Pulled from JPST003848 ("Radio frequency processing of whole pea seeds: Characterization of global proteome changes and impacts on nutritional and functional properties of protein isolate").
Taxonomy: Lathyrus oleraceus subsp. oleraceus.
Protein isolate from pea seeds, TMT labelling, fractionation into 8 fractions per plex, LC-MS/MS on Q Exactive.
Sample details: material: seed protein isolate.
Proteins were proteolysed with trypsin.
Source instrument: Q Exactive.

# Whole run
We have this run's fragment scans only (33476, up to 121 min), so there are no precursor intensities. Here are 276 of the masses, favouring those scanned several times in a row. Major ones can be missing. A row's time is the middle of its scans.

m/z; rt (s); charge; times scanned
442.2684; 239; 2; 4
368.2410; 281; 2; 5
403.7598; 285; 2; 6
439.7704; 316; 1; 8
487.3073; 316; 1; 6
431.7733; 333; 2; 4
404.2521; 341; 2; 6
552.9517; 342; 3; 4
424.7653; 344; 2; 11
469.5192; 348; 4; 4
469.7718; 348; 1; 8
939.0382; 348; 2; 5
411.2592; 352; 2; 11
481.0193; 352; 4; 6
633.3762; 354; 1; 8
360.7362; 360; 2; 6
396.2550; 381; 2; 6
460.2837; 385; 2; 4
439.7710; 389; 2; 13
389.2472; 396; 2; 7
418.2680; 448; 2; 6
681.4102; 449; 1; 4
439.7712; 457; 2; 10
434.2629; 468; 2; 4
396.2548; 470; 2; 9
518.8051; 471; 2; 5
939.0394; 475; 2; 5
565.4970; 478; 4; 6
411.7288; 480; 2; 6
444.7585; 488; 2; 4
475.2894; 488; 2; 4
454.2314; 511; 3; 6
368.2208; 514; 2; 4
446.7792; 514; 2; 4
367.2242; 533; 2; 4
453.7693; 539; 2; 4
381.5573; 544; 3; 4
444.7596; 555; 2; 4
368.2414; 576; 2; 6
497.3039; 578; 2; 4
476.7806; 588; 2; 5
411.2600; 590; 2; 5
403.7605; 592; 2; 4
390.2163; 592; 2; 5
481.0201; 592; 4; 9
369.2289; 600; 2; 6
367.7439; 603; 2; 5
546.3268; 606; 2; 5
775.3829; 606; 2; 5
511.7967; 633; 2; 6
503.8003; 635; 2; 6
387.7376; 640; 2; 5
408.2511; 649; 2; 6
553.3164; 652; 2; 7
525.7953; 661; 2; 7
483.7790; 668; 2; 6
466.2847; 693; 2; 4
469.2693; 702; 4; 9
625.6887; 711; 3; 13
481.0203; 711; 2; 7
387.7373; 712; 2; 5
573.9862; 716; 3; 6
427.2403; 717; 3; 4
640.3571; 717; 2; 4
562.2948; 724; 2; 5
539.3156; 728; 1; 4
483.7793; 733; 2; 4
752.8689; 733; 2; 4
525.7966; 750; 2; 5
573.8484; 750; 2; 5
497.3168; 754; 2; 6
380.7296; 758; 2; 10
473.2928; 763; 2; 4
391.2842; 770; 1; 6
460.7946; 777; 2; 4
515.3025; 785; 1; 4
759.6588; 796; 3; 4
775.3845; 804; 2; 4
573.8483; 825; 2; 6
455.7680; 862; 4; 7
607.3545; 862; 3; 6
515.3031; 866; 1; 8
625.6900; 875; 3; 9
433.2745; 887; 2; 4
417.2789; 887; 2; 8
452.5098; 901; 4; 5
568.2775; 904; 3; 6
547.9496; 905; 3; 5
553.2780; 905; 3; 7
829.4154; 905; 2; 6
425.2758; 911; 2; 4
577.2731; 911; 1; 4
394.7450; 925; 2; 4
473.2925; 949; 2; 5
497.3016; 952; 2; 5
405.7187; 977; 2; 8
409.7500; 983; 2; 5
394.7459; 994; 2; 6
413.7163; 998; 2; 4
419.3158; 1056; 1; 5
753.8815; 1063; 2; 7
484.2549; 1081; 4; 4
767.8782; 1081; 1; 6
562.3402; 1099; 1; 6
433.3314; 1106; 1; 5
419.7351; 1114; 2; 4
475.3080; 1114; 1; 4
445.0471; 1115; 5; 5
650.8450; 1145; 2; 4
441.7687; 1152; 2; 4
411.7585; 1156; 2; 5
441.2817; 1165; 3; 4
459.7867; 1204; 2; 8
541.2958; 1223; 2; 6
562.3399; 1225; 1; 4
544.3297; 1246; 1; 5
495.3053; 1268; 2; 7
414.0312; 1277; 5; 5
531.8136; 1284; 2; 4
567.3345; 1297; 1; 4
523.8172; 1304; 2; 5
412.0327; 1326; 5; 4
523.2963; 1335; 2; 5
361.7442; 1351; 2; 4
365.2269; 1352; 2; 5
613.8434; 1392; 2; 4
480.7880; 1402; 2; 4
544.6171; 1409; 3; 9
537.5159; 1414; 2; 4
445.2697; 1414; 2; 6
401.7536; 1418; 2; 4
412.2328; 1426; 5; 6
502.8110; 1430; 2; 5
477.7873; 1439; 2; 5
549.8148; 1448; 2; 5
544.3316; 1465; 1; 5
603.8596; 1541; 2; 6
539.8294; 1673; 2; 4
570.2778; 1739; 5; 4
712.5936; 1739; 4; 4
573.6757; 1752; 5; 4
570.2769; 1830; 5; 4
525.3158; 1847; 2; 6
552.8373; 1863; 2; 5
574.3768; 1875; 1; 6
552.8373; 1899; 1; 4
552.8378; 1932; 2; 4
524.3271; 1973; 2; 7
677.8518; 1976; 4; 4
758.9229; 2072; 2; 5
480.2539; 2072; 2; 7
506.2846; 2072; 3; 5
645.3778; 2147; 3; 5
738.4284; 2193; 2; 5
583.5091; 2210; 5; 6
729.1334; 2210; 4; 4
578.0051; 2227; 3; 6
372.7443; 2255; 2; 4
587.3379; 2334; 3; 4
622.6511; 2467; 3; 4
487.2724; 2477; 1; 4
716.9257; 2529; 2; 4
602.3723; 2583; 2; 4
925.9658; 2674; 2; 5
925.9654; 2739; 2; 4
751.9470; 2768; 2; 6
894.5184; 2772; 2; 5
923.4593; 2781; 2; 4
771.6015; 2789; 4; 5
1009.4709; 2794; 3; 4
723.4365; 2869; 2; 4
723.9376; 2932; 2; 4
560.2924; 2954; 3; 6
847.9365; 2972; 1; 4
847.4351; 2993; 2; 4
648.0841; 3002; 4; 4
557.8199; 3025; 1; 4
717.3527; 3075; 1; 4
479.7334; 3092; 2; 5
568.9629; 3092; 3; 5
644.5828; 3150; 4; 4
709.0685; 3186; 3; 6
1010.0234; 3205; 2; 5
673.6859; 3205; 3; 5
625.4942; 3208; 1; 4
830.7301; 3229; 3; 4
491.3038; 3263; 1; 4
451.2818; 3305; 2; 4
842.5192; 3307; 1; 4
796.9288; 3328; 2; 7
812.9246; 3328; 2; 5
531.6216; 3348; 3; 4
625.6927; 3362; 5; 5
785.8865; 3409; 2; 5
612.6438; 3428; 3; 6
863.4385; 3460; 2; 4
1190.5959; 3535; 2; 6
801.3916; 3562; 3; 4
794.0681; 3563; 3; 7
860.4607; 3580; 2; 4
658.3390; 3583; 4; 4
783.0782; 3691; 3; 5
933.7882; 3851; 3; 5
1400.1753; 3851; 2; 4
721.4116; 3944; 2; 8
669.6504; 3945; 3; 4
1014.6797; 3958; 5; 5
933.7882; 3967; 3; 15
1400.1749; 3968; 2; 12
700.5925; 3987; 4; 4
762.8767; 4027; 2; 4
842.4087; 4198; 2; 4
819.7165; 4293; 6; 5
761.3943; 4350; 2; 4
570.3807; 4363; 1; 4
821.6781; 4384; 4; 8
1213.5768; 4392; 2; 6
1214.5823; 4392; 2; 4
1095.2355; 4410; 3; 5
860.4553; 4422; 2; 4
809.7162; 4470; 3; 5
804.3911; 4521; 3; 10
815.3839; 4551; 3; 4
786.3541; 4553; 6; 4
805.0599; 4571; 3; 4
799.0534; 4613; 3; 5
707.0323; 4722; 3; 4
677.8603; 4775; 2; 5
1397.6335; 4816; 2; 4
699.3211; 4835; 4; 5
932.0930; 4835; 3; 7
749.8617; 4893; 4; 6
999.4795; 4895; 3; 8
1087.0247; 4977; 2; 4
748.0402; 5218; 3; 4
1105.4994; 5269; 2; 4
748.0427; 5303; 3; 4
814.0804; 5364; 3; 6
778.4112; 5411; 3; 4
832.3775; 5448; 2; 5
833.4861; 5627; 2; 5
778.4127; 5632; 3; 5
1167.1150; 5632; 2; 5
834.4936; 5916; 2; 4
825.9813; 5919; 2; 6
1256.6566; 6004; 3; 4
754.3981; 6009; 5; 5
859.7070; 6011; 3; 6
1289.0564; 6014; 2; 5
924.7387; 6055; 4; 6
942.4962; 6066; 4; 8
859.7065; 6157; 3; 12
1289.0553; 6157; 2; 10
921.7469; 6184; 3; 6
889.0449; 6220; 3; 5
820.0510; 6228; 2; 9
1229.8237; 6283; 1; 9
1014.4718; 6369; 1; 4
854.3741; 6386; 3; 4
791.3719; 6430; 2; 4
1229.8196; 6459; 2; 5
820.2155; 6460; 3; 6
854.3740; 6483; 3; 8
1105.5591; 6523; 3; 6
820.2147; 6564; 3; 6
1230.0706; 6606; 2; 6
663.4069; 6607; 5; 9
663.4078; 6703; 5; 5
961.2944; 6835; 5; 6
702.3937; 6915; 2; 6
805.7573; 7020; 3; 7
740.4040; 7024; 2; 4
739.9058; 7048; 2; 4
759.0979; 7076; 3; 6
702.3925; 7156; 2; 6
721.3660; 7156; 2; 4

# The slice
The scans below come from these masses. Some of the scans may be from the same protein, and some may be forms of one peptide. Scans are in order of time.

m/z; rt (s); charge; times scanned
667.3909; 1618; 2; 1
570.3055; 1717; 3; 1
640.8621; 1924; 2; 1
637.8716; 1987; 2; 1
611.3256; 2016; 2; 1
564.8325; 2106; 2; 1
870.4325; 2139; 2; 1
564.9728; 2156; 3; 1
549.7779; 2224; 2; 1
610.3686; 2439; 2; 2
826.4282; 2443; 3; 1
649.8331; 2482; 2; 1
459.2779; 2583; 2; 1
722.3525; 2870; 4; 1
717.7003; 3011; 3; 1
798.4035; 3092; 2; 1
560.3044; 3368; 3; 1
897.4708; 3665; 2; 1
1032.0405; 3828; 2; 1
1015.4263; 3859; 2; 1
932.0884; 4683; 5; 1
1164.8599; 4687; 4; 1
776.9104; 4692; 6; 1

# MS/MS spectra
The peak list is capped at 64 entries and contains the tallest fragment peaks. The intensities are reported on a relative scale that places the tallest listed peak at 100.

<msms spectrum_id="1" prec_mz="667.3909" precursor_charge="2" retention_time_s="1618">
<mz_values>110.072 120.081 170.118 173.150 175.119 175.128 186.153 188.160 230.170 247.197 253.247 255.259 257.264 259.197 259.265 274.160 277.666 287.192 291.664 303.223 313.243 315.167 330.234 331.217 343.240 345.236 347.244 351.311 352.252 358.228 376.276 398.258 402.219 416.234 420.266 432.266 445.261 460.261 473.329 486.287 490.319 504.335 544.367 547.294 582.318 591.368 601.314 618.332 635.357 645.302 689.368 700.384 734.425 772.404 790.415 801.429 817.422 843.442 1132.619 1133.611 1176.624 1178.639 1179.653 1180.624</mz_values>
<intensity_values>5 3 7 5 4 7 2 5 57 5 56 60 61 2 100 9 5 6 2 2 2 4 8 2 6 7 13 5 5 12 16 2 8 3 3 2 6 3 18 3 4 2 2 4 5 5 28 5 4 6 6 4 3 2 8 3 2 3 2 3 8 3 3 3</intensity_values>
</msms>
Peaks accounted for: cleaved tag = 230.170, a1+ = 303.223, b1+ = 331.217, y1+ = 376.276, a2+ = 432.266, b2+ = 460.261, y2+ = 473.329, y3+ = 544.367, b3+ = 547.294, b4+ = 618.332, b5+ = 689.368, b6-H2O+ = 772.404, b6+ = 790.415, b7-H2O+ = 843.442
Shortlist:
* (+229.16)-TESAATAPK(+229.16) (90%)

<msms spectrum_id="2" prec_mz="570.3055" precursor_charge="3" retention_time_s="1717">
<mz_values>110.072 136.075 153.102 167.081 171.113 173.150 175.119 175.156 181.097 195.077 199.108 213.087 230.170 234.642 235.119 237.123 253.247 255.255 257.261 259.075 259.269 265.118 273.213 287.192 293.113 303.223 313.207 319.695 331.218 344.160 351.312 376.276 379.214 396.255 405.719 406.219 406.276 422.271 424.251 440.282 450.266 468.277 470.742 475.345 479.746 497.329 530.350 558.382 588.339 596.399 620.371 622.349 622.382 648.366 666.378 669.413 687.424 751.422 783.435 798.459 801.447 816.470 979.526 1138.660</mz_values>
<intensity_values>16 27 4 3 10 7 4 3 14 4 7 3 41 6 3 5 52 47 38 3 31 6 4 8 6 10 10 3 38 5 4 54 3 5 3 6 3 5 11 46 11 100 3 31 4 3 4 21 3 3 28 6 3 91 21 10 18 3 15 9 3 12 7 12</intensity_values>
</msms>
Peaks accounted for: imm. H = 110.072, imm. Y = 136.075, int. PT-CO = 171.113, int. PT-H2O = 181.097, int. PT = 199.108, cleaved tag = 230.170, b2++ = 234.642, int. HP = 235.119, int. TY-CO = 237.123, int. TY = 265.118, int. YE = 293.113, a1+ = 303.223, b1+ = 331.218, y1+ = 376.276, b5-H2O++ = 406.219, a2+ = 440.282, b2-H2O+ = 450.266, b2+ = 468.277, b6-H2O++ = 470.742, y2+ = 475.345, b6++ = 479.746, y3-CH4SO+ = 558.382, y3+ = 622.382, b4-H2O+ = 648.366, b4+ = 666.378, y4-CH4SO+ = 687.424, y4+ = 751.422, y5-CH4SO+ = 816.470, y6-CH4SO+ = 979.526
Shortlist:
* (+229.16)-THPTYEEM(+15.99)VK(+229.16) (99%)

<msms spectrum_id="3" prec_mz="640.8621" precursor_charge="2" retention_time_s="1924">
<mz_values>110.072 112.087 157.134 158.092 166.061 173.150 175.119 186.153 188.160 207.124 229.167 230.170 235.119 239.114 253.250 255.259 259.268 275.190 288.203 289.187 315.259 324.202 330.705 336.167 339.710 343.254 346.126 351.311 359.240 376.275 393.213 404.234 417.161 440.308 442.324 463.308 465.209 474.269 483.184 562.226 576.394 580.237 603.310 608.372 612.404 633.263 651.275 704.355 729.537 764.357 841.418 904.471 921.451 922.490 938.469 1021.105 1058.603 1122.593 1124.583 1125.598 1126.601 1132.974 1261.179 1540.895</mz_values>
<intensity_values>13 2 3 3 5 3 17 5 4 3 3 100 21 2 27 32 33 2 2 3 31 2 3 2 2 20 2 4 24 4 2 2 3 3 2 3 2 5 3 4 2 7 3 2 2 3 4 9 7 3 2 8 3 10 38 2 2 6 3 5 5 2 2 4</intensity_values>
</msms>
Peaks accounted for: imm. H = 110.072, imm. R-NH3 = 112.087, y1-NH3+ = 158.092, y1+ = 175.119, cleaved tag = 230.170, y2+ = 288.203, a1+ = 315.259, b4-H2O++ = 330.705, int. PHT = 336.167, b4++ = 339.710, b1+ = 343.254, int. TED = 346.126, y3+ = 359.240, b5++ = 404.234, int. TEDA = 417.161, b2+ = 440.308, int. PHTE = 465.209, y4+ = 474.269, int. HTED = 483.184, int. PHTED = 580.237, y5+ = 603.310, int. PHTEDA = 651.275, y6+ = 704.355, y7+ = 841.418, b6-H2O+ = 904.471, y8-NH3+ = 921.451, b6+ = 922.490, y8+ = 938.469
Shortlist:
* (+229.16)-IPHTEDAIR (99%)

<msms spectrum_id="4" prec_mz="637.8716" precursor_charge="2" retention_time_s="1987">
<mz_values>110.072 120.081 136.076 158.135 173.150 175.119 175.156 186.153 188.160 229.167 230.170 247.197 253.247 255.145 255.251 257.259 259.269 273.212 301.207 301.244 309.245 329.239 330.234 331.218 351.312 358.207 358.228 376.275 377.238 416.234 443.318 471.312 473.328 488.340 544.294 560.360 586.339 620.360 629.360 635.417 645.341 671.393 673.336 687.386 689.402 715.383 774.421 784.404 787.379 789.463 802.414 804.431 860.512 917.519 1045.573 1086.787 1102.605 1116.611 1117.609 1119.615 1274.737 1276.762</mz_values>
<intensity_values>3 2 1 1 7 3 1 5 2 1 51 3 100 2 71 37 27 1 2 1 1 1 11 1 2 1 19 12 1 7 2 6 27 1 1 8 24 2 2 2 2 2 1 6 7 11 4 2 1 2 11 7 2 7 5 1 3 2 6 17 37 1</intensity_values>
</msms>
Peaks accounted for: cleaved tag = 230.170, a1+ = 330.234, b1+ = 358.228, y1+ = 376.275, a2+ = 443.318, b2+ = 471.312, y2+ = 473.328, y3+ = 560.360, b3+ = 586.339, prec-NH3++ = 629.360, y4-H2O+ = 671.393, a4+ = 687.386, y4+ = 689.402, b4+ = 715.383, a5+ = 774.421, b5-H2O+ = 784.404, b5+ = 802.414, y5+ = 804.431, y6+ = 917.519, prec+ = 1274.737
Shortlist:
* (+229.16)-QLDESPK(+229.16) (99%)
Looks chimeric with: (+229.16)-ADAGEGGLK(+229.16), 2+, precursor 638.37. Ions: b2+ = 416.234, b4+ = 544.294, b5+ = 673.336, b7+ = 787.379, y6+ = 789.463

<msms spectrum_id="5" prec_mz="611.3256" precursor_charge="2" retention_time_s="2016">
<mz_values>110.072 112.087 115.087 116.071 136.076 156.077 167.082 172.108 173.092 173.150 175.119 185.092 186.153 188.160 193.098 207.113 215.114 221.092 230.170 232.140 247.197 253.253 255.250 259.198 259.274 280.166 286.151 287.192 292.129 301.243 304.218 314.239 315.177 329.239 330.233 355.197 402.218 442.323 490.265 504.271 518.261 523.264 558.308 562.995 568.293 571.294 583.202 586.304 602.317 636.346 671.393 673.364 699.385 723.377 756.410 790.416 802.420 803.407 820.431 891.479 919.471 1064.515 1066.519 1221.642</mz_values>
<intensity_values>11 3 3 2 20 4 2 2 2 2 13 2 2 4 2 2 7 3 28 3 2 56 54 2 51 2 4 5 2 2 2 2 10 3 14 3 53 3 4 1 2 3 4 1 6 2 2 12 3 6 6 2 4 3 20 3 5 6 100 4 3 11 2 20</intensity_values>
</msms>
Peaks accounted for: imm. R-NH3 = 112.087, imm. Y = 136.076, int. PS-H2O = 167.082, y1+ = 175.119, int. PS = 185.092, int. GY-CO = 193.098, y2-NH3+ = 215.114, int. GY = 221.092, cleaved tag = 230.170, y2+ = 232.140, a1+ = 259.198, y3-NH3+ = 286.151, b1+ = 287.192, int. GYA = 292.129, int. PSLG = 355.197, b2+ = 402.218, int. PSLGY = 518.261, y5+ = 523.264, a4+ = 558.308, b4-H2O+ = 568.293, b4+ = 586.304, prec-H2O++ = 602.317, y6+ = 636.346, a5+ = 671.393, b5+ = 699.385, y7+ = 723.377, b6+ = 756.410, y8-H2O+ = 802.420, y8-NH3+ = 803.407, y8+ = 820.431, a7+ = 891.479, b7+ = 919.471, prec+ = 1221.642
Shortlist:
* (+229.16)-GDPSLGYAGR (99%)

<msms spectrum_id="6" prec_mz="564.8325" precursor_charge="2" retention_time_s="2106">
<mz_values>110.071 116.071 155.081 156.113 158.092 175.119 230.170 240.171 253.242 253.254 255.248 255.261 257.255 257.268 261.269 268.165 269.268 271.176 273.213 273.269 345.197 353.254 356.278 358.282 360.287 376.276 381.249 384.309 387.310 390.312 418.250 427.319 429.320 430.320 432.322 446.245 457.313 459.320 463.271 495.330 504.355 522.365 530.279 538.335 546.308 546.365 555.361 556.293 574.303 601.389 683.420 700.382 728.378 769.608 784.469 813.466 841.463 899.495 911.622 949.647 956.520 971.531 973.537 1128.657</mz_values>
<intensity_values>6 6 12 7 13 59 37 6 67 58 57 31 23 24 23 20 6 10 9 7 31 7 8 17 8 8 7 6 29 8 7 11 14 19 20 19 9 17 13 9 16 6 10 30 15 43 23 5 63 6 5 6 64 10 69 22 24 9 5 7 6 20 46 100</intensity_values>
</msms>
Peaks accounted for: y1-NH3+ = 158.092, y1+ = 175.119, cleaved tag = 230.170, int. PGL = 268.165, y2-NH3+ = 271.176, b1+ = 345.197, int. PGLL = 381.249, a2+ = 418.250, b2+ = 446.245, y5-NH3+ = 538.335, a3+ = 546.308, y5+ = 555.361, b3-H2O+ = 556.293, b3+ = 574.303, y6+ = 683.420, a5+ = 700.382, b5+ = 728.378, y7+ = 784.469, a6+ = 813.466, b6+ = 841.463, prec+ = 1128.657
Shortlist:
* (+229.16)-DTQPGLLR (99%)

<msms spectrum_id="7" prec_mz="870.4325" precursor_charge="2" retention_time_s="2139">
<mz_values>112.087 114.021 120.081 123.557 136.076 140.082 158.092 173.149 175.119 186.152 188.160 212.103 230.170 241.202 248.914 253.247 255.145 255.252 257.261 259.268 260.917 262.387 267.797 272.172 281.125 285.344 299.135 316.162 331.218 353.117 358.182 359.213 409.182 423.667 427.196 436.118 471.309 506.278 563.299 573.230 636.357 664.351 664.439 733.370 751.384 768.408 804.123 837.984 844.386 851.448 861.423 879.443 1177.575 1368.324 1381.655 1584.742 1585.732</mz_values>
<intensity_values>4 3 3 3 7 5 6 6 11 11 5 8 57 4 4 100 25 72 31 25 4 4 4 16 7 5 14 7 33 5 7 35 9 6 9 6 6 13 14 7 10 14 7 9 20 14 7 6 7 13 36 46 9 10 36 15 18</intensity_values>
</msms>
Peaks accounted for: imm. R-NH3 = 112.087, imm. F = 120.081, imm. Y = 136.076, y1-NH3+ = 158.092, y1+ = 175.119, cleaved tag = 230.170, y2-NH3+ = 255.145, y2+ = 272.172, int. PNS-H2O = 281.125, int. PNS = 299.135, a1+ = 331.218, b1+ = 359.213, int. SQPN = 427.196, b2+ = 506.278, b3+ = 563.299, a4+ = 636.357, b4+ = 664.351, b5-H2O+ = 733.370, b5+ = 751.384, a6+ = 851.448, y7+ = 861.423, b6+ = 879.443, b9+ = 1177.575, y12+ = 1381.655
Shortlist:
* (+229.16)-EFGTSQPNSQYPR (99%)

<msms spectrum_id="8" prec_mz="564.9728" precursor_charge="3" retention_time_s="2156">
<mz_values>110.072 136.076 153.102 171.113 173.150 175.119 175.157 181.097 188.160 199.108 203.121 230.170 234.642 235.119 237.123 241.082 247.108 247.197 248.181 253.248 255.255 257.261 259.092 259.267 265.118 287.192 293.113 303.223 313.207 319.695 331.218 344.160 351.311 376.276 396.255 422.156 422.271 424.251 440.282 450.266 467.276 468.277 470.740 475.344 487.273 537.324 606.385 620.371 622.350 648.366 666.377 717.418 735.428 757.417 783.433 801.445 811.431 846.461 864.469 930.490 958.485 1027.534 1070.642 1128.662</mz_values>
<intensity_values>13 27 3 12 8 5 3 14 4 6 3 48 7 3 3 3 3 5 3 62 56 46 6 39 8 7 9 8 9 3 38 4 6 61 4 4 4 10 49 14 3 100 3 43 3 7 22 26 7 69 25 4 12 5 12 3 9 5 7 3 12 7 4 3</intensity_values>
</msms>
Relative to scan 2, this peptide measures about 16.00 Da lighter. The peaks in common include that scan's b1+, b2+, b2++, b4+, y1+ and y2+. Shifted by that mass: that scan's y3+ to 606.385, y4+ to 735.428.
Peaks accounted for: imm. H = 110.072, imm. Y = 136.076, int. PT-CO = 171.113, int. PT-H2O = 181.097, int. PT = 199.108, cleaved tag = 230.170, b2++ = 234.642, int. HP = 235.119, int. TY-CO = 237.123, int. EE-H2O = 241.082, int. TY-H2O = 247.108, int. EE = 259.092, int. TY = 265.118, int. YE = 293.113, a1+ = 303.223, b1+ = 331.218, y1+ = 376.276, int. YEE = 422.156, a2+ = 440.282, b2-H2O+ = 450.266, b2+ = 468.277, b6-H2O++ = 470.740, y2+ = 475.344, y3+ = 606.385, b4-H2O+ = 648.366, b4+ = 666.377, y4-H2O+ = 717.418, y4+ = 735.428, b5-H2O+ = 811.431, y5-H2O+ = 846.461, y5+ = 864.469, a6+ = 930.490, b6+ = 958.485, y6+ = 1027.534
Shortlist:
* (+229.16)-THPTYEEMVK(+229.16) (99%)

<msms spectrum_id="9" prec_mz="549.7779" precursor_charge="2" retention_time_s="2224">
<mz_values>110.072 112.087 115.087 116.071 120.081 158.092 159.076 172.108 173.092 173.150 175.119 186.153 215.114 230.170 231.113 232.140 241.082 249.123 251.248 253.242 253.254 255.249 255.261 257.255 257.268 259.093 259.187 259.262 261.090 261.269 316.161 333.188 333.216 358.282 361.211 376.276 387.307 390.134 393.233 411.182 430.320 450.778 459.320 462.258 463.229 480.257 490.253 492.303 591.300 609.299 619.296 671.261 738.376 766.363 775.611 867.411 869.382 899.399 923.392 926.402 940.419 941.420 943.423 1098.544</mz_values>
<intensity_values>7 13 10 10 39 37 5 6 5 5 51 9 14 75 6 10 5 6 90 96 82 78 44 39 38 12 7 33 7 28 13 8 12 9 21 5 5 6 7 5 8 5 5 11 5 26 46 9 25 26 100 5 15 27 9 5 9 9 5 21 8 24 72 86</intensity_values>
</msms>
Peaks accounted for: imm. R-NH3 = 112.087, imm. F = 120.081, y1-NH3+ = 158.092, y1+ = 175.119, y2-NH3+ = 215.114, cleaved tag = 230.170, y2+ = 232.140, y3-NH3+ = 316.161, y3+ = 333.188, a1+ = 333.216, b1+ = 361.211, a2+ = 462.258, y4-NH3+ = 463.229, y4+ = 480.257, b2+ = 490.253, a3+ = 591.300, y5+ = 609.299, b3+ = 619.296, b4+ = 766.363, b5+ = 867.411, prec+ = 1098.544
Shortlist:
* (+229.16)-MEEFTGR (99%)

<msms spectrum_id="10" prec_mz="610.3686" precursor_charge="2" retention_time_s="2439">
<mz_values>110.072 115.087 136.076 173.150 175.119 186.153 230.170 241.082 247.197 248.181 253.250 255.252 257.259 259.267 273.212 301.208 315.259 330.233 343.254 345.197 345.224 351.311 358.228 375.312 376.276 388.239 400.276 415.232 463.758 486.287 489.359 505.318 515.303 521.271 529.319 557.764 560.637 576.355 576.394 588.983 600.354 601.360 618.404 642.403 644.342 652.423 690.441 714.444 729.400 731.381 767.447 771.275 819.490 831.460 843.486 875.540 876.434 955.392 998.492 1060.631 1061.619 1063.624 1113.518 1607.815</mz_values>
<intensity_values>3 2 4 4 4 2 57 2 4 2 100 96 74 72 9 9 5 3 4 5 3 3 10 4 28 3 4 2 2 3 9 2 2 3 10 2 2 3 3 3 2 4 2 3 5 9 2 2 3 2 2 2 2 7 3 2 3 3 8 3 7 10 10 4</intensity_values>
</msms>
Peaks accounted for: cleaved tag = 230.170, b1+ = 345.197, y1+ = 376.276, a2+ = 388.239, y2+ = 489.359, b3+ = 515.303, y3+ = 576.394, prec-H2O++ = 601.360, b4+ = 644.342, b5+ = 731.381, y6+ = 875.540
Shortlist:
* (+229.16)-DAVESLK(+229.16) (60%)

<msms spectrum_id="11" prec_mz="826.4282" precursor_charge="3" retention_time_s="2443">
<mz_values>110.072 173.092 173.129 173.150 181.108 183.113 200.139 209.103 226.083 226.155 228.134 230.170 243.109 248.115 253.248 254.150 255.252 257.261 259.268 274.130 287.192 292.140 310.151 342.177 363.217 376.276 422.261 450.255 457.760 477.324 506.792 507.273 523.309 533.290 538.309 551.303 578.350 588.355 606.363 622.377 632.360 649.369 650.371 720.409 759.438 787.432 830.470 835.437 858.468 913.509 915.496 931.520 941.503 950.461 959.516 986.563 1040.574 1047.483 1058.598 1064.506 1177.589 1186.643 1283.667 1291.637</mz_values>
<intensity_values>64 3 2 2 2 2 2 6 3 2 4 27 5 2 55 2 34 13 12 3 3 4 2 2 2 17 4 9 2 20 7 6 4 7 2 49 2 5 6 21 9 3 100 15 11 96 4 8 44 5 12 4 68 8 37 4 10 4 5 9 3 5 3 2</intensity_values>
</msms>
Peaks accounted for: imm. H = 110.072, int. AT = 173.092, int. HA-CO = 181.108, int. VQ-CO = 200.139, int. HA = 209.103, int. VQ = 228.134, cleaved tag = 230.170, int. QN = 243.109, b1+ = 287.192, int. HAT-H2O = 292.140, int. HAT = 310.151, int. VQN = 342.177, y1+ = 376.276, a2+ = 422.261, b2+ = 450.255, y2+ = 477.324, a3+ = 523.309, b3-H2O+ = 533.290, b3+ = 551.303, y3-H2O+ = 588.355, y3+ = 606.363, a4+ = 622.377, b4-H2O+ = 632.360, b4+ = 650.371, y4+ = 720.409, a5+ = 759.438, b5+ = 787.432, a6+ = 830.470, y5+ = 835.437, b6+ = 858.468, a7+ = 931.520, b7-H2O+ = 941.503, y6+ = 950.461, b7+ = 959.516, b8-H2O+ = 1040.574, y7-NH3+ = 1047.483, y7+ = 1064.506, y8+ = 1177.589, b9+ = 1186.643, b10-NH3+ = 1283.667, y9+ = 1291.637
Shortlist:
* (+229.16)-GYTVHATVQNLNDDNETK(+229.16) (99%)

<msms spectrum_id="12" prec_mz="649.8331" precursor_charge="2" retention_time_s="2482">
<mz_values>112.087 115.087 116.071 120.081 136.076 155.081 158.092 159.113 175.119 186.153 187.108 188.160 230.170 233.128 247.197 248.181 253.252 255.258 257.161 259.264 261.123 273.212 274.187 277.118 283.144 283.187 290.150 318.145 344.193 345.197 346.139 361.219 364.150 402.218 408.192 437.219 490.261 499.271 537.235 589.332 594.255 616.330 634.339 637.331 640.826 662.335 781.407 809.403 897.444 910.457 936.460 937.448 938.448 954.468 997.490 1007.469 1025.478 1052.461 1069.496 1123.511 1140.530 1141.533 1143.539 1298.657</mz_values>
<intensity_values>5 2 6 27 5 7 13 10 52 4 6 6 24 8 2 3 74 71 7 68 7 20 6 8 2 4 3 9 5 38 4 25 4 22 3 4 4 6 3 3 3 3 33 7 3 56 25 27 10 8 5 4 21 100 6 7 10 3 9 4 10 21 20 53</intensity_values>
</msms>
Peaks accounted for: imm. R-NH3 = 112.087, imm. F = 120.081, imm. Y = 136.076, int. GP = 155.081, y1-NH3+ = 158.092, int. SV-CO = 159.113, y1+ = 175.119, int. SV = 187.108, cleaved tag = 230.170, int. PY-CO = 233.128, y2-NH3+ = 257.161, int. PY = 261.123, y2+ = 274.187, int. FE = 277.118, int. GPY = 318.145, y3-NH3+ = 344.193, b1+ = 345.197, int. FES-H2O = 346.139, y3+ = 361.219, int. FES = 364.150, b2+ = 402.218, int. PYF = 408.192, y4+ = 490.261, b3+ = 499.271, int. PYFE = 537.235, a4+ = 634.339, y5+ = 637.331, prec-H2O++ = 640.826, b4+ = 662.335, a5+ = 781.407, b5+ = 809.403, y7+ = 897.444, a6+ = 910.457, y8-H2O+ = 936.460, y8-NH3+ = 937.448, b6+ = 938.448, y8+ = 954.468, b7-H2O+ = 1007.469, b7+ = 1025.478, prec+ = 1298.657
Shortlist:
* (+229.16)-DGPYFESVR (99%)

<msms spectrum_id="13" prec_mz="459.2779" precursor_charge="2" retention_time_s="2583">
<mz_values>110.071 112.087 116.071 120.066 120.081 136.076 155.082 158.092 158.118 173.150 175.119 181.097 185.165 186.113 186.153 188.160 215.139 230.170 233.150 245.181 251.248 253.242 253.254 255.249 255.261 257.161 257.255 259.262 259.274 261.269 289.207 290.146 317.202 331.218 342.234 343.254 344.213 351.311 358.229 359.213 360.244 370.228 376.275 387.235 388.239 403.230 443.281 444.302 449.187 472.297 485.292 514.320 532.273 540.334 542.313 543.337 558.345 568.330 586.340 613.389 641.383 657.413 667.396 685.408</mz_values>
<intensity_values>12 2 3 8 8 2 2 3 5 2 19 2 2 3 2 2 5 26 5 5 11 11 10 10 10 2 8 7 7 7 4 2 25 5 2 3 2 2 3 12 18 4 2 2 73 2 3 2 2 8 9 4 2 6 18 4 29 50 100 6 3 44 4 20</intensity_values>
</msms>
Peaks accounted for: y1+ = 120.066, y2-H2O+ = 215.139, cleaved tag = 230.170, y2+ = 233.150, a1+ = 289.207, b1+ = 317.202, a2+ = 360.244, b2-H2O+ = 370.228, b2+ = 388.239, b3+ = 485.292, a4+ = 558.345, b4-H2O+ = 568.330, b4+ = 586.340, a5+ = 657.413, b5-H2O+ = 667.396, b5+ = 685.408
Shortlist:
* (+229.16)-SAPTVIT (95%)

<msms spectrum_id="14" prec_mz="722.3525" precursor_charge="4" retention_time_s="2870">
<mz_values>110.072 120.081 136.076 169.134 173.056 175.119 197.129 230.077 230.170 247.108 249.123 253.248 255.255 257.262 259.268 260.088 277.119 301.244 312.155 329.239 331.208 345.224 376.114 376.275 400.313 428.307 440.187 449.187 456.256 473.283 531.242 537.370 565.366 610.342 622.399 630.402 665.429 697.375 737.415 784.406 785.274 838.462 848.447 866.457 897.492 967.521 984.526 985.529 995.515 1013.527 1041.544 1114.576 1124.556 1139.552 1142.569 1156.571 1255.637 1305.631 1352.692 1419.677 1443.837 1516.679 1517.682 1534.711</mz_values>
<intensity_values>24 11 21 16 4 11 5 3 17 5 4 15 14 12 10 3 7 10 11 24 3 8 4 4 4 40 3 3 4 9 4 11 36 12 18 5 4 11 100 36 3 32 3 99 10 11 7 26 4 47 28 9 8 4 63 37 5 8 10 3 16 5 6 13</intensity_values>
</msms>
Peaks accounted for: imm. H = 110.072, imm. F = 120.081, imm. Y = 136.076, int. PV-CO = 169.134, int. GD = 173.056, y1+ = 175.119, int. PV = 197.129, int. ND = 230.077, cleaved tag = 230.170, int. EF-CO = 249.123, int. DGS = 260.088, int. EF = 277.119, a1+ = 301.244, int. DPV = 312.155, b1+ = 329.239, y3+ = 345.224, a2+ = 400.313, b2+ = 428.307, int. SSHQ = 440.187, y4-NH3+ = 456.256, y4+ = 473.283, a3+ = 537.370, b3+ = 565.366, y5+ = 610.342, y6+ = 697.375, b5+ = 737.415, y7+ = 784.406, a6+ = 838.462, b6-H2O+ = 848.447, b6+ = 866.457, y8+ = 897.492, y9+ = 984.526, a7+ = 985.529, b7-H2O+ = 995.515, b7+ = 1013.527, y10+ = 1041.544, a8+ = 1114.576, b8-H2O+ = 1124.556, y11-NH3+ = 1139.552, b8+ = 1142.569, y11+ = 1156.571, y12+ = 1255.637, b9+ = 1305.631, y13+ = 1352.692, b10+ = 1419.677, b11-H2O+ = 1516.679, b11-NH3+ = 1517.682, b11+ = 1534.711
Shortlist:
* (+229.16)-VVHGDEFEYNDPVDGSISSHQGIR (99%)

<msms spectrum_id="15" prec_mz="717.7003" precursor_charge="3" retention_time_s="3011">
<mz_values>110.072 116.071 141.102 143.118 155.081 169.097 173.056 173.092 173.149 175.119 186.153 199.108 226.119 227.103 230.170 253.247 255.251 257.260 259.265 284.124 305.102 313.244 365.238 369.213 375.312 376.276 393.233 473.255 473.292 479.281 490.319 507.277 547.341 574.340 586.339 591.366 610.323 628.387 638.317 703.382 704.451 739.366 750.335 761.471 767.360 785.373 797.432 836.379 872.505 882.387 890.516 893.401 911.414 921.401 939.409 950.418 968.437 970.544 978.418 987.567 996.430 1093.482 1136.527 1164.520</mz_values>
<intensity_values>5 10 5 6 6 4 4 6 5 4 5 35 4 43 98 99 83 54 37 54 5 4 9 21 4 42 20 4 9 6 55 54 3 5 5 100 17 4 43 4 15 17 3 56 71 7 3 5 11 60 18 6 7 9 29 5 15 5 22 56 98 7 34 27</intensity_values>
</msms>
Peaks accounted for: int. PA-CO = 141.102, int. GP = 155.081, int. PA = 169.097, int. N(+0.98)G = 173.056, int. PE-CO = 199.108, int. GPA = 226.119, int. PE = 227.103, cleaved tag = 230.170, int. PEG = 284.124, a1+ = 365.238, y1+ = 376.276, b1+ = 393.233, y2-NH3+ = 473.292, a2+ = 479.281, y2+ = 490.319, b2+ = 507.277, y3-NH3+ = 574.340, y3+ = 591.366, a3+ = 610.323, b3+ = 638.317, y4+ = 704.451, a4+ = 739.366, b4-NH3+ = 750.335, y5+ = 761.471, b4+ = 767.360, y6-H2O+ = 872.505, b5+ = 882.387, y6+ = 890.516, a6+ = 911.414, b6-H2O+ = 921.401, b6+ = 939.409, a7+ = 968.437, y7-NH3+ = 970.544, b7-H2O+ = 978.418, y7+ = 987.567, b7+ = 996.430, b8+ = 1093.482, a9+ = 1136.527, b9+ = 1164.520
Shortlist:
* (+229.16)-YNMEN(+0.98)GGPAPEGITNK(+229.16) (99%)

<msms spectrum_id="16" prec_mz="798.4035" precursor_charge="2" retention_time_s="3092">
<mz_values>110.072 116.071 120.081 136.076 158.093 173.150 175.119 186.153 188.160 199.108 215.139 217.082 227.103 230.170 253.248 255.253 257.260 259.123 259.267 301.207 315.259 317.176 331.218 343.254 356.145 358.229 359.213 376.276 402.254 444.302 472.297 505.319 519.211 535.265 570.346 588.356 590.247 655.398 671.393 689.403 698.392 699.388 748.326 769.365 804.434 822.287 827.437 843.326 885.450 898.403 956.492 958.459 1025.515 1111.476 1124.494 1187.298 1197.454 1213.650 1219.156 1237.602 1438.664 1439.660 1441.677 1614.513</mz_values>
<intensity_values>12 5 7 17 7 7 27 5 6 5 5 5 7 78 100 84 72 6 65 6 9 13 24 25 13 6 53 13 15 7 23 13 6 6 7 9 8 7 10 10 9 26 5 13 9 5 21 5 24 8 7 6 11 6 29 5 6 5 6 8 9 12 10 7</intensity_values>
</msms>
Peaks accounted for: imm. Y = 136.076, y1-NH3+ = 158.093, y1+ = 175.119, cleaved tag = 230.170, a1+ = 331.218, int. PEE = 356.145, b1+ = 359.213, a2+ = 444.302, b2+ = 472.297, int. PEEY = 519.211, y4+ = 535.265, int. PEEYA = 590.247, b4+ = 698.392, y6+ = 769.365, b5+ = 827.437, y7+ = 898.403, y9+ = 1124.494, y10+ = 1237.602
Shortlist:
* (+229.16)-ELPEEYAWSSR (75%)

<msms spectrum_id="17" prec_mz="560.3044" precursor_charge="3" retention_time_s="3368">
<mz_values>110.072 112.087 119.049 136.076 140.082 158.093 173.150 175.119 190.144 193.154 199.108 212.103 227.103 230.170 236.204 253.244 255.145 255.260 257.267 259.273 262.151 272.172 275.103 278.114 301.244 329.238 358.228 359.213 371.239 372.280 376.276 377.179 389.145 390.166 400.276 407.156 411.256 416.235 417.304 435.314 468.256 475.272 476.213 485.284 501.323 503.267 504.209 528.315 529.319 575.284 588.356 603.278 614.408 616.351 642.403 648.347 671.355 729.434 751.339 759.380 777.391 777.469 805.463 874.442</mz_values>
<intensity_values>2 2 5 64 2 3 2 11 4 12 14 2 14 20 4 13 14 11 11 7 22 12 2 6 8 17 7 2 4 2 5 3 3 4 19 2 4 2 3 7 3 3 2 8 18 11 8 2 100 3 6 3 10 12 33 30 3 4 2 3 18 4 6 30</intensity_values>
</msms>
Peaks accounted for: imm. R-NH3 = 112.087, imm. Y = 136.076, y1-NH3+ = 158.093, y1+ = 175.119, int. PE-CO = 199.108, int. PE = 227.103, cleaved tag = 230.170, y2-NH3+ = 255.145, y2+ = 272.172, int. YN = 278.114, a1+ = 301.244, b1+ = 329.238, y3+ = 371.239, a2+ = 372.280, int. YNV = 377.179, int. EYN-H2O = 389.145, int. YPE = 390.166, b2+ = 400.276, int. EYN = 407.156, y4-NH3+ = 468.256, y4+ = 485.284, a3+ = 501.323, int. PEYN = 504.209, b3+ = 529.319, int. PEYNV = 603.278, a4+ = 614.408, b4+ = 642.403, y5+ = 648.347, y6-H2O+ = 759.380, y6+ = 777.391, a5+ = 777.469, b5+ = 805.463, y7+ = 874.442
Shortlist:
* (+229.16)-VAELYPEYNVPR (99%)

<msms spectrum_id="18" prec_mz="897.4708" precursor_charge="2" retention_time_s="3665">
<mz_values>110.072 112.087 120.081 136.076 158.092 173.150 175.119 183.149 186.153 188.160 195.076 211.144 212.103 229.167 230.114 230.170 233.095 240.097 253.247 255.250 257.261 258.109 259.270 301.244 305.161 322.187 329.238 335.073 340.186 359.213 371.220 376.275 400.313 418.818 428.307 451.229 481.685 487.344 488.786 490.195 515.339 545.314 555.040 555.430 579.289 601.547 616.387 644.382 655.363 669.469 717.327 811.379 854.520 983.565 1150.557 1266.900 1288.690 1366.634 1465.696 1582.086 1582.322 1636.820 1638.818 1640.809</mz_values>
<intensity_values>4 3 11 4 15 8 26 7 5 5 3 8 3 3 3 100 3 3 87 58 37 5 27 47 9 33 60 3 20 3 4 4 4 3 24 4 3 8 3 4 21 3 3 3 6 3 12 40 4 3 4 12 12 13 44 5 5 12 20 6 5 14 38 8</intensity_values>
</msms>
Peaks accounted for: imm. R-NH3 = 112.087, imm. F = 120.081, y1-NH3+ = 158.092, y1+ = 175.119, int. PI-CO = 183.149, int. PI = 211.144, int. TQ-H2O = 212.103, int. TQ = 230.114, cleaved tag = 230.170, int. MT = 233.095, int. QE-H2O = 240.097, int. QE = 258.109, a1+ = 301.244, y2-NH3+ = 305.161, y2+ = 322.187, b1+ = 329.238, int. EPI = 340.186, a2+ = 400.313, b2+ = 428.307, y3+ = 451.229, a3+ = 487.344, int. EMTQ = 490.195, b3+ = 515.339, y4+ = 579.289, a4+ = 616.387, b4+ = 644.382, y6+ = 811.379, b6+ = 854.520, b7+ = 983.565, y9+ = 1150.557, y11+ = 1366.634, y12+ = 1465.696
Shortlist:
* (+229.16)-VVSEPIEMTQEFR (99%)

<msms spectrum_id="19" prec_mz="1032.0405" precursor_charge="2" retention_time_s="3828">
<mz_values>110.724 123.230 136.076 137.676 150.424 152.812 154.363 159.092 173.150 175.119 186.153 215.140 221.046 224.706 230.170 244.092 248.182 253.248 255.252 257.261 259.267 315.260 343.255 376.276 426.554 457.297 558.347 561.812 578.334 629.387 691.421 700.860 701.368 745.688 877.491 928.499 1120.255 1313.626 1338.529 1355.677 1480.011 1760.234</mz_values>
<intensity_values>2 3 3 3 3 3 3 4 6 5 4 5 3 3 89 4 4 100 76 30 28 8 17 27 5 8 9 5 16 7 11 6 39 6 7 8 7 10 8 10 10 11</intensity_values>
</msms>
Peaks accounted for: imm. W = 159.092, cleaved tag = 230.170, a1+ = 315.260, b1+ = 343.255, y1+ = 376.276, b2+ = 457.297, a3+ = 558.347, y3+ = 578.334, y4+ = 691.421, b4+ = 701.368, y5+ = 877.491, b6+ = 928.499
Shortlist:
* (+229.16)-LNEDINEEWISDK(+229.16) (99%)

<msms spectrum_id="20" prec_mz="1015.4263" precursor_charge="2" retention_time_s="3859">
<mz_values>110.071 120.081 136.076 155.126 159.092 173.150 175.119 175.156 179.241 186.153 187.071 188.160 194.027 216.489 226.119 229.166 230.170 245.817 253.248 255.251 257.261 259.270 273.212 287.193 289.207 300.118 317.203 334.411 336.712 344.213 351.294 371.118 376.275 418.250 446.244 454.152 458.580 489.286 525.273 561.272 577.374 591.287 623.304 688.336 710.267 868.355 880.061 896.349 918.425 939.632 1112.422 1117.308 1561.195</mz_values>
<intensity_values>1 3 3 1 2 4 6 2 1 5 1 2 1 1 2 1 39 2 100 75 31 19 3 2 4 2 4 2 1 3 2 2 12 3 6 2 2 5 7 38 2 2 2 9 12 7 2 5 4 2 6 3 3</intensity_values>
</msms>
Peaks accounted for: imm. Y = 136.076, imm. W = 159.092, cleaved tag = 230.170, a1+ = 289.207, b1+ = 317.203, y1+ = 376.275, a2+ = 418.250, b2+ = 446.244, y2+ = 525.273, b3+ = 561.272, y3+ = 688.336, b4+ = 710.267, a5+ = 868.355, b5+ = 896.349, y5+ = 918.425, b7+ = 1112.422
Shortlist:
* [+229.1629]-SEDC[+45.9877]WTDTEYC[+45.9877]K[+229.1629] (90%)

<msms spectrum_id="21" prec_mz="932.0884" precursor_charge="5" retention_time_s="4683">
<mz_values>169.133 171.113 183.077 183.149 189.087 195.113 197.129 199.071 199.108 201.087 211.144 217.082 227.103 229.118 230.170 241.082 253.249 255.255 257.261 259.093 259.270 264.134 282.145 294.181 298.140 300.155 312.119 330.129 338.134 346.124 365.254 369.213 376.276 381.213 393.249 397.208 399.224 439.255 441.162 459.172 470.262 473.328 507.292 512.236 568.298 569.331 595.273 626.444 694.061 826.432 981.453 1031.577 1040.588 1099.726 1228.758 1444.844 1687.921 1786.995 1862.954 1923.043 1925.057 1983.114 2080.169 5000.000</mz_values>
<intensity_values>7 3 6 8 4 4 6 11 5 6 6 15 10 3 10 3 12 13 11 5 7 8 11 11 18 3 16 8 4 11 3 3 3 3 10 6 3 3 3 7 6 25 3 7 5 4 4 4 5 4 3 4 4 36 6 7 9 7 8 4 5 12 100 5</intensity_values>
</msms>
Peaks accounted for: int. PV-CO = 169.133, int. VA = 171.113, b2-H2O+ = 183.077, int. PI-CO = 183.149, int. SE-CO = 189.087, int. PP = 195.113, int. PV = 197.129, int. SE-H2O = 199.071, int. PT = 199.108, b2+ = 201.087, int. PI = 211.144, int. SE = 217.082, int. EP = 227.103, int. VE = 229.118, cleaved tag = 230.170, int. EE-H2O = 241.082, int. EE = 259.093, int. PTT-H2O = 282.145, int. PPV = 294.181, int. PEA = 298.140, int. PTT = 300.155, b3-H2O+ = 312.119, b3+ = 330.129, int. SEE = 346.124, y1+ = 376.276, int. PPVV = 393.249, int. PEAV = 397.208, int. PTTV = 399.224, int. PIVE = 439.255, b4-H2O+ = 441.162, b4+ = 459.172, int. PTTVA = 470.262, y2+ = 473.328, int. PPVVN = 507.292, int. PEAVD = 512.236, int. PIVEE = 568.298, int. PTTVAV = 569.331, y15+++ = 694.061, y15-H2O++ = 1031.577, y15++ = 1040.588, y6+ = 1099.726, y7+ = 1228.758, y9+ = 1444.844, y11+ = 1687.921, y12+ = 1786.995, y14+ = 1983.114, y15+ = 2080.169
Shortlist:
* (+42.01)-ASEEPTTVAVEQPIVEEPEAVDTLPPVVNESEEPTAK(+229.16)PK(+229.16) (90%)

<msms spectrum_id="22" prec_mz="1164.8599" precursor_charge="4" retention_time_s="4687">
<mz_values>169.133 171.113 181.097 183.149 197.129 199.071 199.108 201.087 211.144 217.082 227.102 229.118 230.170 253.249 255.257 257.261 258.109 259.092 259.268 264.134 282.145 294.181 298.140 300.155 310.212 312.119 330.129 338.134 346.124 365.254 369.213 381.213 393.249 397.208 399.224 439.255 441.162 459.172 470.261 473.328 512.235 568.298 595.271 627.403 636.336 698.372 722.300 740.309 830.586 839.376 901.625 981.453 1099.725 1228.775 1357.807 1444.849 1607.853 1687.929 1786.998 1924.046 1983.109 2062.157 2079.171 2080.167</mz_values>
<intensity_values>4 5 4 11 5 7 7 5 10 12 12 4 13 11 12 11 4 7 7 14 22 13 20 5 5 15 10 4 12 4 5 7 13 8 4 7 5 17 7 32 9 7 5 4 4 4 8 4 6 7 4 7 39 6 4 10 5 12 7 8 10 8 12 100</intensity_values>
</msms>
Same neutral mass as scan 21, at another charge and at about the same time. Shared peaks include that scan's y2+, y6+, y7+, y9+, y11+, y12+, y14+ and y15+.
Peaks accounted for: int. PV-CO = 169.133, int. VA = 171.113, int. PT-H2O = 181.097, int. PI-CO = 183.149, int. PV = 197.129, int. SE-H2O = 199.071, int. PT = 199.108, b2+ = 201.087, int. PI = 211.144, int. SE = 217.082, int. EP = 227.102, int. VE = 229.118, cleaved tag = 230.170, int. EQ = 258.109, int. EE = 259.092, int. PTT-H2O = 282.145, int. PPV = 294.181, int. PEA = 298.140, int. PTT = 300.155, int. PIV = 310.212, b3-H2O+ = 312.119, b3+ = 330.129, int. SEE = 346.124, int. PPVV = 393.249, int. PEAV = 397.208, int. PTTV = 399.224, int. PIVE = 439.255, b4-H2O+ = 441.162, b4+ = 459.172, int. PTTVA = 470.261, y2+ = 473.328, int. PEAVD = 512.235, int. PIVEE = 568.298, int. PTAK(+229.16) = 627.403, int. PPVVNE = 636.336, b7-H2O+ = 740.309, y3+ = 830.586, b8-H2O+ = 839.376, y4+ = 901.625, y6+ = 1099.725, y7+ = 1228.775, y8+ = 1357.807, y9+ = 1444.849, y11+ = 1687.929, y12+ = 1786.998, y14+ = 1983.109, y15-H2O+ = 2062.157, y15+ = 2080.167
Shortlist:
* (+42.01)-ASEEPTTVAVEQPIVEEPEAVDTLPPVVNESEEPTAK(+229.16)PK(+229.16) (90%)

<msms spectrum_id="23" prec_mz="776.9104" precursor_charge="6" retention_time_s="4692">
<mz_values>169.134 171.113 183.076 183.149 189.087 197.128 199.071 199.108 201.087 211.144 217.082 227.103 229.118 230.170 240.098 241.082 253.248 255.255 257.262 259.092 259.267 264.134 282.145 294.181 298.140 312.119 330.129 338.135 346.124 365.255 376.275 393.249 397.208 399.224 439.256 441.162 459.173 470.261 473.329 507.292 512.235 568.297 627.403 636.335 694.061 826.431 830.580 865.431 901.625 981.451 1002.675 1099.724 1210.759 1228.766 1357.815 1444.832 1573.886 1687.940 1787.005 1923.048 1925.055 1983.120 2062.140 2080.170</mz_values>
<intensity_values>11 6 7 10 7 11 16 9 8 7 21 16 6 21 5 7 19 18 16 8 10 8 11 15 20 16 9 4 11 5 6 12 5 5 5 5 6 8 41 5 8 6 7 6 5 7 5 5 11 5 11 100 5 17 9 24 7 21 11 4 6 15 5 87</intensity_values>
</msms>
Same neutral mass as scan 22, at another charge and at about the same time. Recurring here: scan 22's y6+, y7+, y8+, y9+, y11+, y12+, y14+ and y15+.
Peaks accounted for: int. PV-CO = 169.134, int. VA = 171.113, b2-H2O+ = 183.076, int. PI-CO = 183.149, int. SE-CO = 189.087, int. PV = 197.128, int. SE-H2O = 199.071, int. PT = 199.108, b2+ = 201.087, int. PI = 211.144, int. SE = 217.082, int. EP = 227.103, int. VE = 229.118, cleaved tag = 230.170, int. EE-H2O = 241.082, int. EE = 259.092, int. PPV = 294.181, int. PEA = 298.140, b3-H2O+ = 312.119, b3+ = 330.129, int. SEE = 346.124, y1+ = 376.275, int. PPVV = 393.249, int. PEAV = 397.208, int. PTTV = 399.224, int. PIVE = 439.256, b4-H2O+ = 441.162, b4+ = 459.173, int. PTTVA = 470.261, y2+ = 473.329, int. PPVVN = 507.292, int. PEAVD = 512.235, int. PIVEE = 568.297, int. PTAK(+229.16) = 627.403, int. PPVVNE = 636.335, y15+++ = 694.061, y3+ = 830.580, y4+ = 901.625, y5+ = 1002.675, y6+ = 1099.724, y7-H2O+ = 1210.759, y7+ = 1228.766, y8+ = 1357.815, y9+ = 1444.832, y10+ = 1573.886, y11+ = 1687.940, y12+ = 1787.005, y14+ = 1983.120, y15+ = 2080.170
Shortlist:
* (+42.01)-ASEEPTTVAVEQPIVEEPEAVDTLPPVVNESEEPTAK(+229.16)PK(+229.16) (90%)

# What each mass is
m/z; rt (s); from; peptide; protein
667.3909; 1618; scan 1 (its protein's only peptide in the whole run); (+229.16)-TESAATAPK(+229.16); Histone H2A (A0A9D4X243) (rests on one peptide)
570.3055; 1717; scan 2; (+229.16)-THPTYEEM(+15.99)VK(+229.16); H15 domain-containing protein (A0A9D5AW65)
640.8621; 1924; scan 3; (+229.16)-IPHTEDAIR; folate gamma-glutamyl hydrolase (A0A9D4X0Z7)
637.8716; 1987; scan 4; (+229.16)-QLDESPK(+229.16); Eukaryotic translation initiation factor isoform 4G-1 (A0A9D4X4U4)
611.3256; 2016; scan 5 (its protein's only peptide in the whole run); (+229.16)-GDPSLGYAGR; RRM domain-containing protein (A0A9D5BER9) (rests on one peptide)
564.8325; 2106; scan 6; (+229.16)-DTQPGLLR; NAD-dependent epimerase/dehydratase domain-containing protein (A0A9D4W9Y0)
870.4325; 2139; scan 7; (+229.16)-EFGTSQPNSQYPR; Eukaryotic translation initiation factor isoform 4G-1 (A0A9D4X4U4)
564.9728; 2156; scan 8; (+229.16)-THPTYEEMVK(+229.16); H15 domain-containing protein (A0A9D5AW65)
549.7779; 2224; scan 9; (+229.16)-MEEFTGR; PGM1
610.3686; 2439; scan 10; (+229.16)-DAVESLK(+229.16) (uncertain); NAD-dependent epimerase/dehydratase domain-containing protein (A0A9D4W9Y0), if the peptide is right
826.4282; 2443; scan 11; (+229.16)-GYTVHATVQNLNDDNETK(+229.16); NAD-dependent epimerase/dehydratase domain-containing protein (A0A9D4W9Y0)
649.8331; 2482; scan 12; (+229.16)-DGPYFESVR; folate gamma-glutamyl hydrolase (A0A9D4X0Z7)
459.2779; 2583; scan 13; (+229.16)-SAPTVIT; PGM1
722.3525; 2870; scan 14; (+229.16)-VVHGDEFEYNDPVDGSISSHQGIR; PGM1
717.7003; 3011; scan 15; (+229.16)-YNMEN(+0.98)GGPAPEGITNK(+229.16); PGM1
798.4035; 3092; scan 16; (+229.16)-ELPEEYAWSSR (uncertain); O-fucosyltransferase family protein (A0A9D4YDU1), if the peptide is right
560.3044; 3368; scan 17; (+229.16)-VAELYPEYNVPR; NAD-dependent epimerase/dehydratase domain-containing protein (A0A9D4W9Y0)
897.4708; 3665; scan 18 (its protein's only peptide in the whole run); (+229.16)-VVSEPIEMTQEFR; nad9 (rests on one peptide)
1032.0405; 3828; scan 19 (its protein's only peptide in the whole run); (+229.16)-LNEDINEEWISDK(+229.16); NADH dehydrogenase [ubiquinone] iron-sulfur protein 1, mitochondrial (A0A9D4WSZ6) (rests on one peptide)
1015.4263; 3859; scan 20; [+229.1629]-SEDC[+45.9877]WTDTEYC[+45.9877]K[+229.1629]; NAD-dependent epimerase/dehydratase domain-containing protein (A0A9D4W9Y0)
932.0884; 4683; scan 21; (+42.01)-ASEEPTTVAVEQPIVEEPEAVDTLPPVVNESEEPTAK(+229.16)PK(+229.16); H15 domain-containing protein (A0A9D5AW65)
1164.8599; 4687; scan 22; (+42.01)-ASEEPTTVAVEQPIVEEPEAVDTLPPVVNESEEPTAK(+229.16)PK(+229.16); H15 domain-containing protein (A0A9D5AW65)
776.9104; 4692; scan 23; (+42.01)-ASEEPTTVAVEQPIVEEPEAVDTLPPVVNESEEPTAK(+229.16)PK(+229.16); H15 domain-containing protein (A0A9D5AW65)

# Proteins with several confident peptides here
- Scans 2, 8, 21, 22 and 23: 2 peptides of H15 domain-containing protein (KIW84_032098, A0A9D5AW65). These scans cover residues 2-40 and 57-66 of its 298 residues.
- Scans 3 and 12: 2 peptides of folate gamma-glutamyl hydrolase (KIW84_056597, A0A9D4X0Z7). These scans cover residues 119-127 and 275-283 of its 335 residues.
- Scans 4 and 7: 2 peptides of Eukaryotic translation initiation factor isoform 4G-1 (KIW84_040287, A0A9D4X4U4). These scans cover residues 158-170 and 383-389 of its 772 residues.
- Scans 6, 11, 17 and 20: 4 peptides of NAD-dependent epimerase/dehydratase domain-containing protein (KIW84_063590, A0A9D4W9Y0). These scans cover residues 48-65, 164-175, 284-295 and 299-306 of its 342 residues. Scan 10 may belong here too.
- Scans 9, 13, 14 and 15: 4 peptides of Phosphoglucomutase, cytoplasmic (PGM1, Q9SM60). These scans cover residues 138-153, 488-511 and 569-582 of its 582 residues.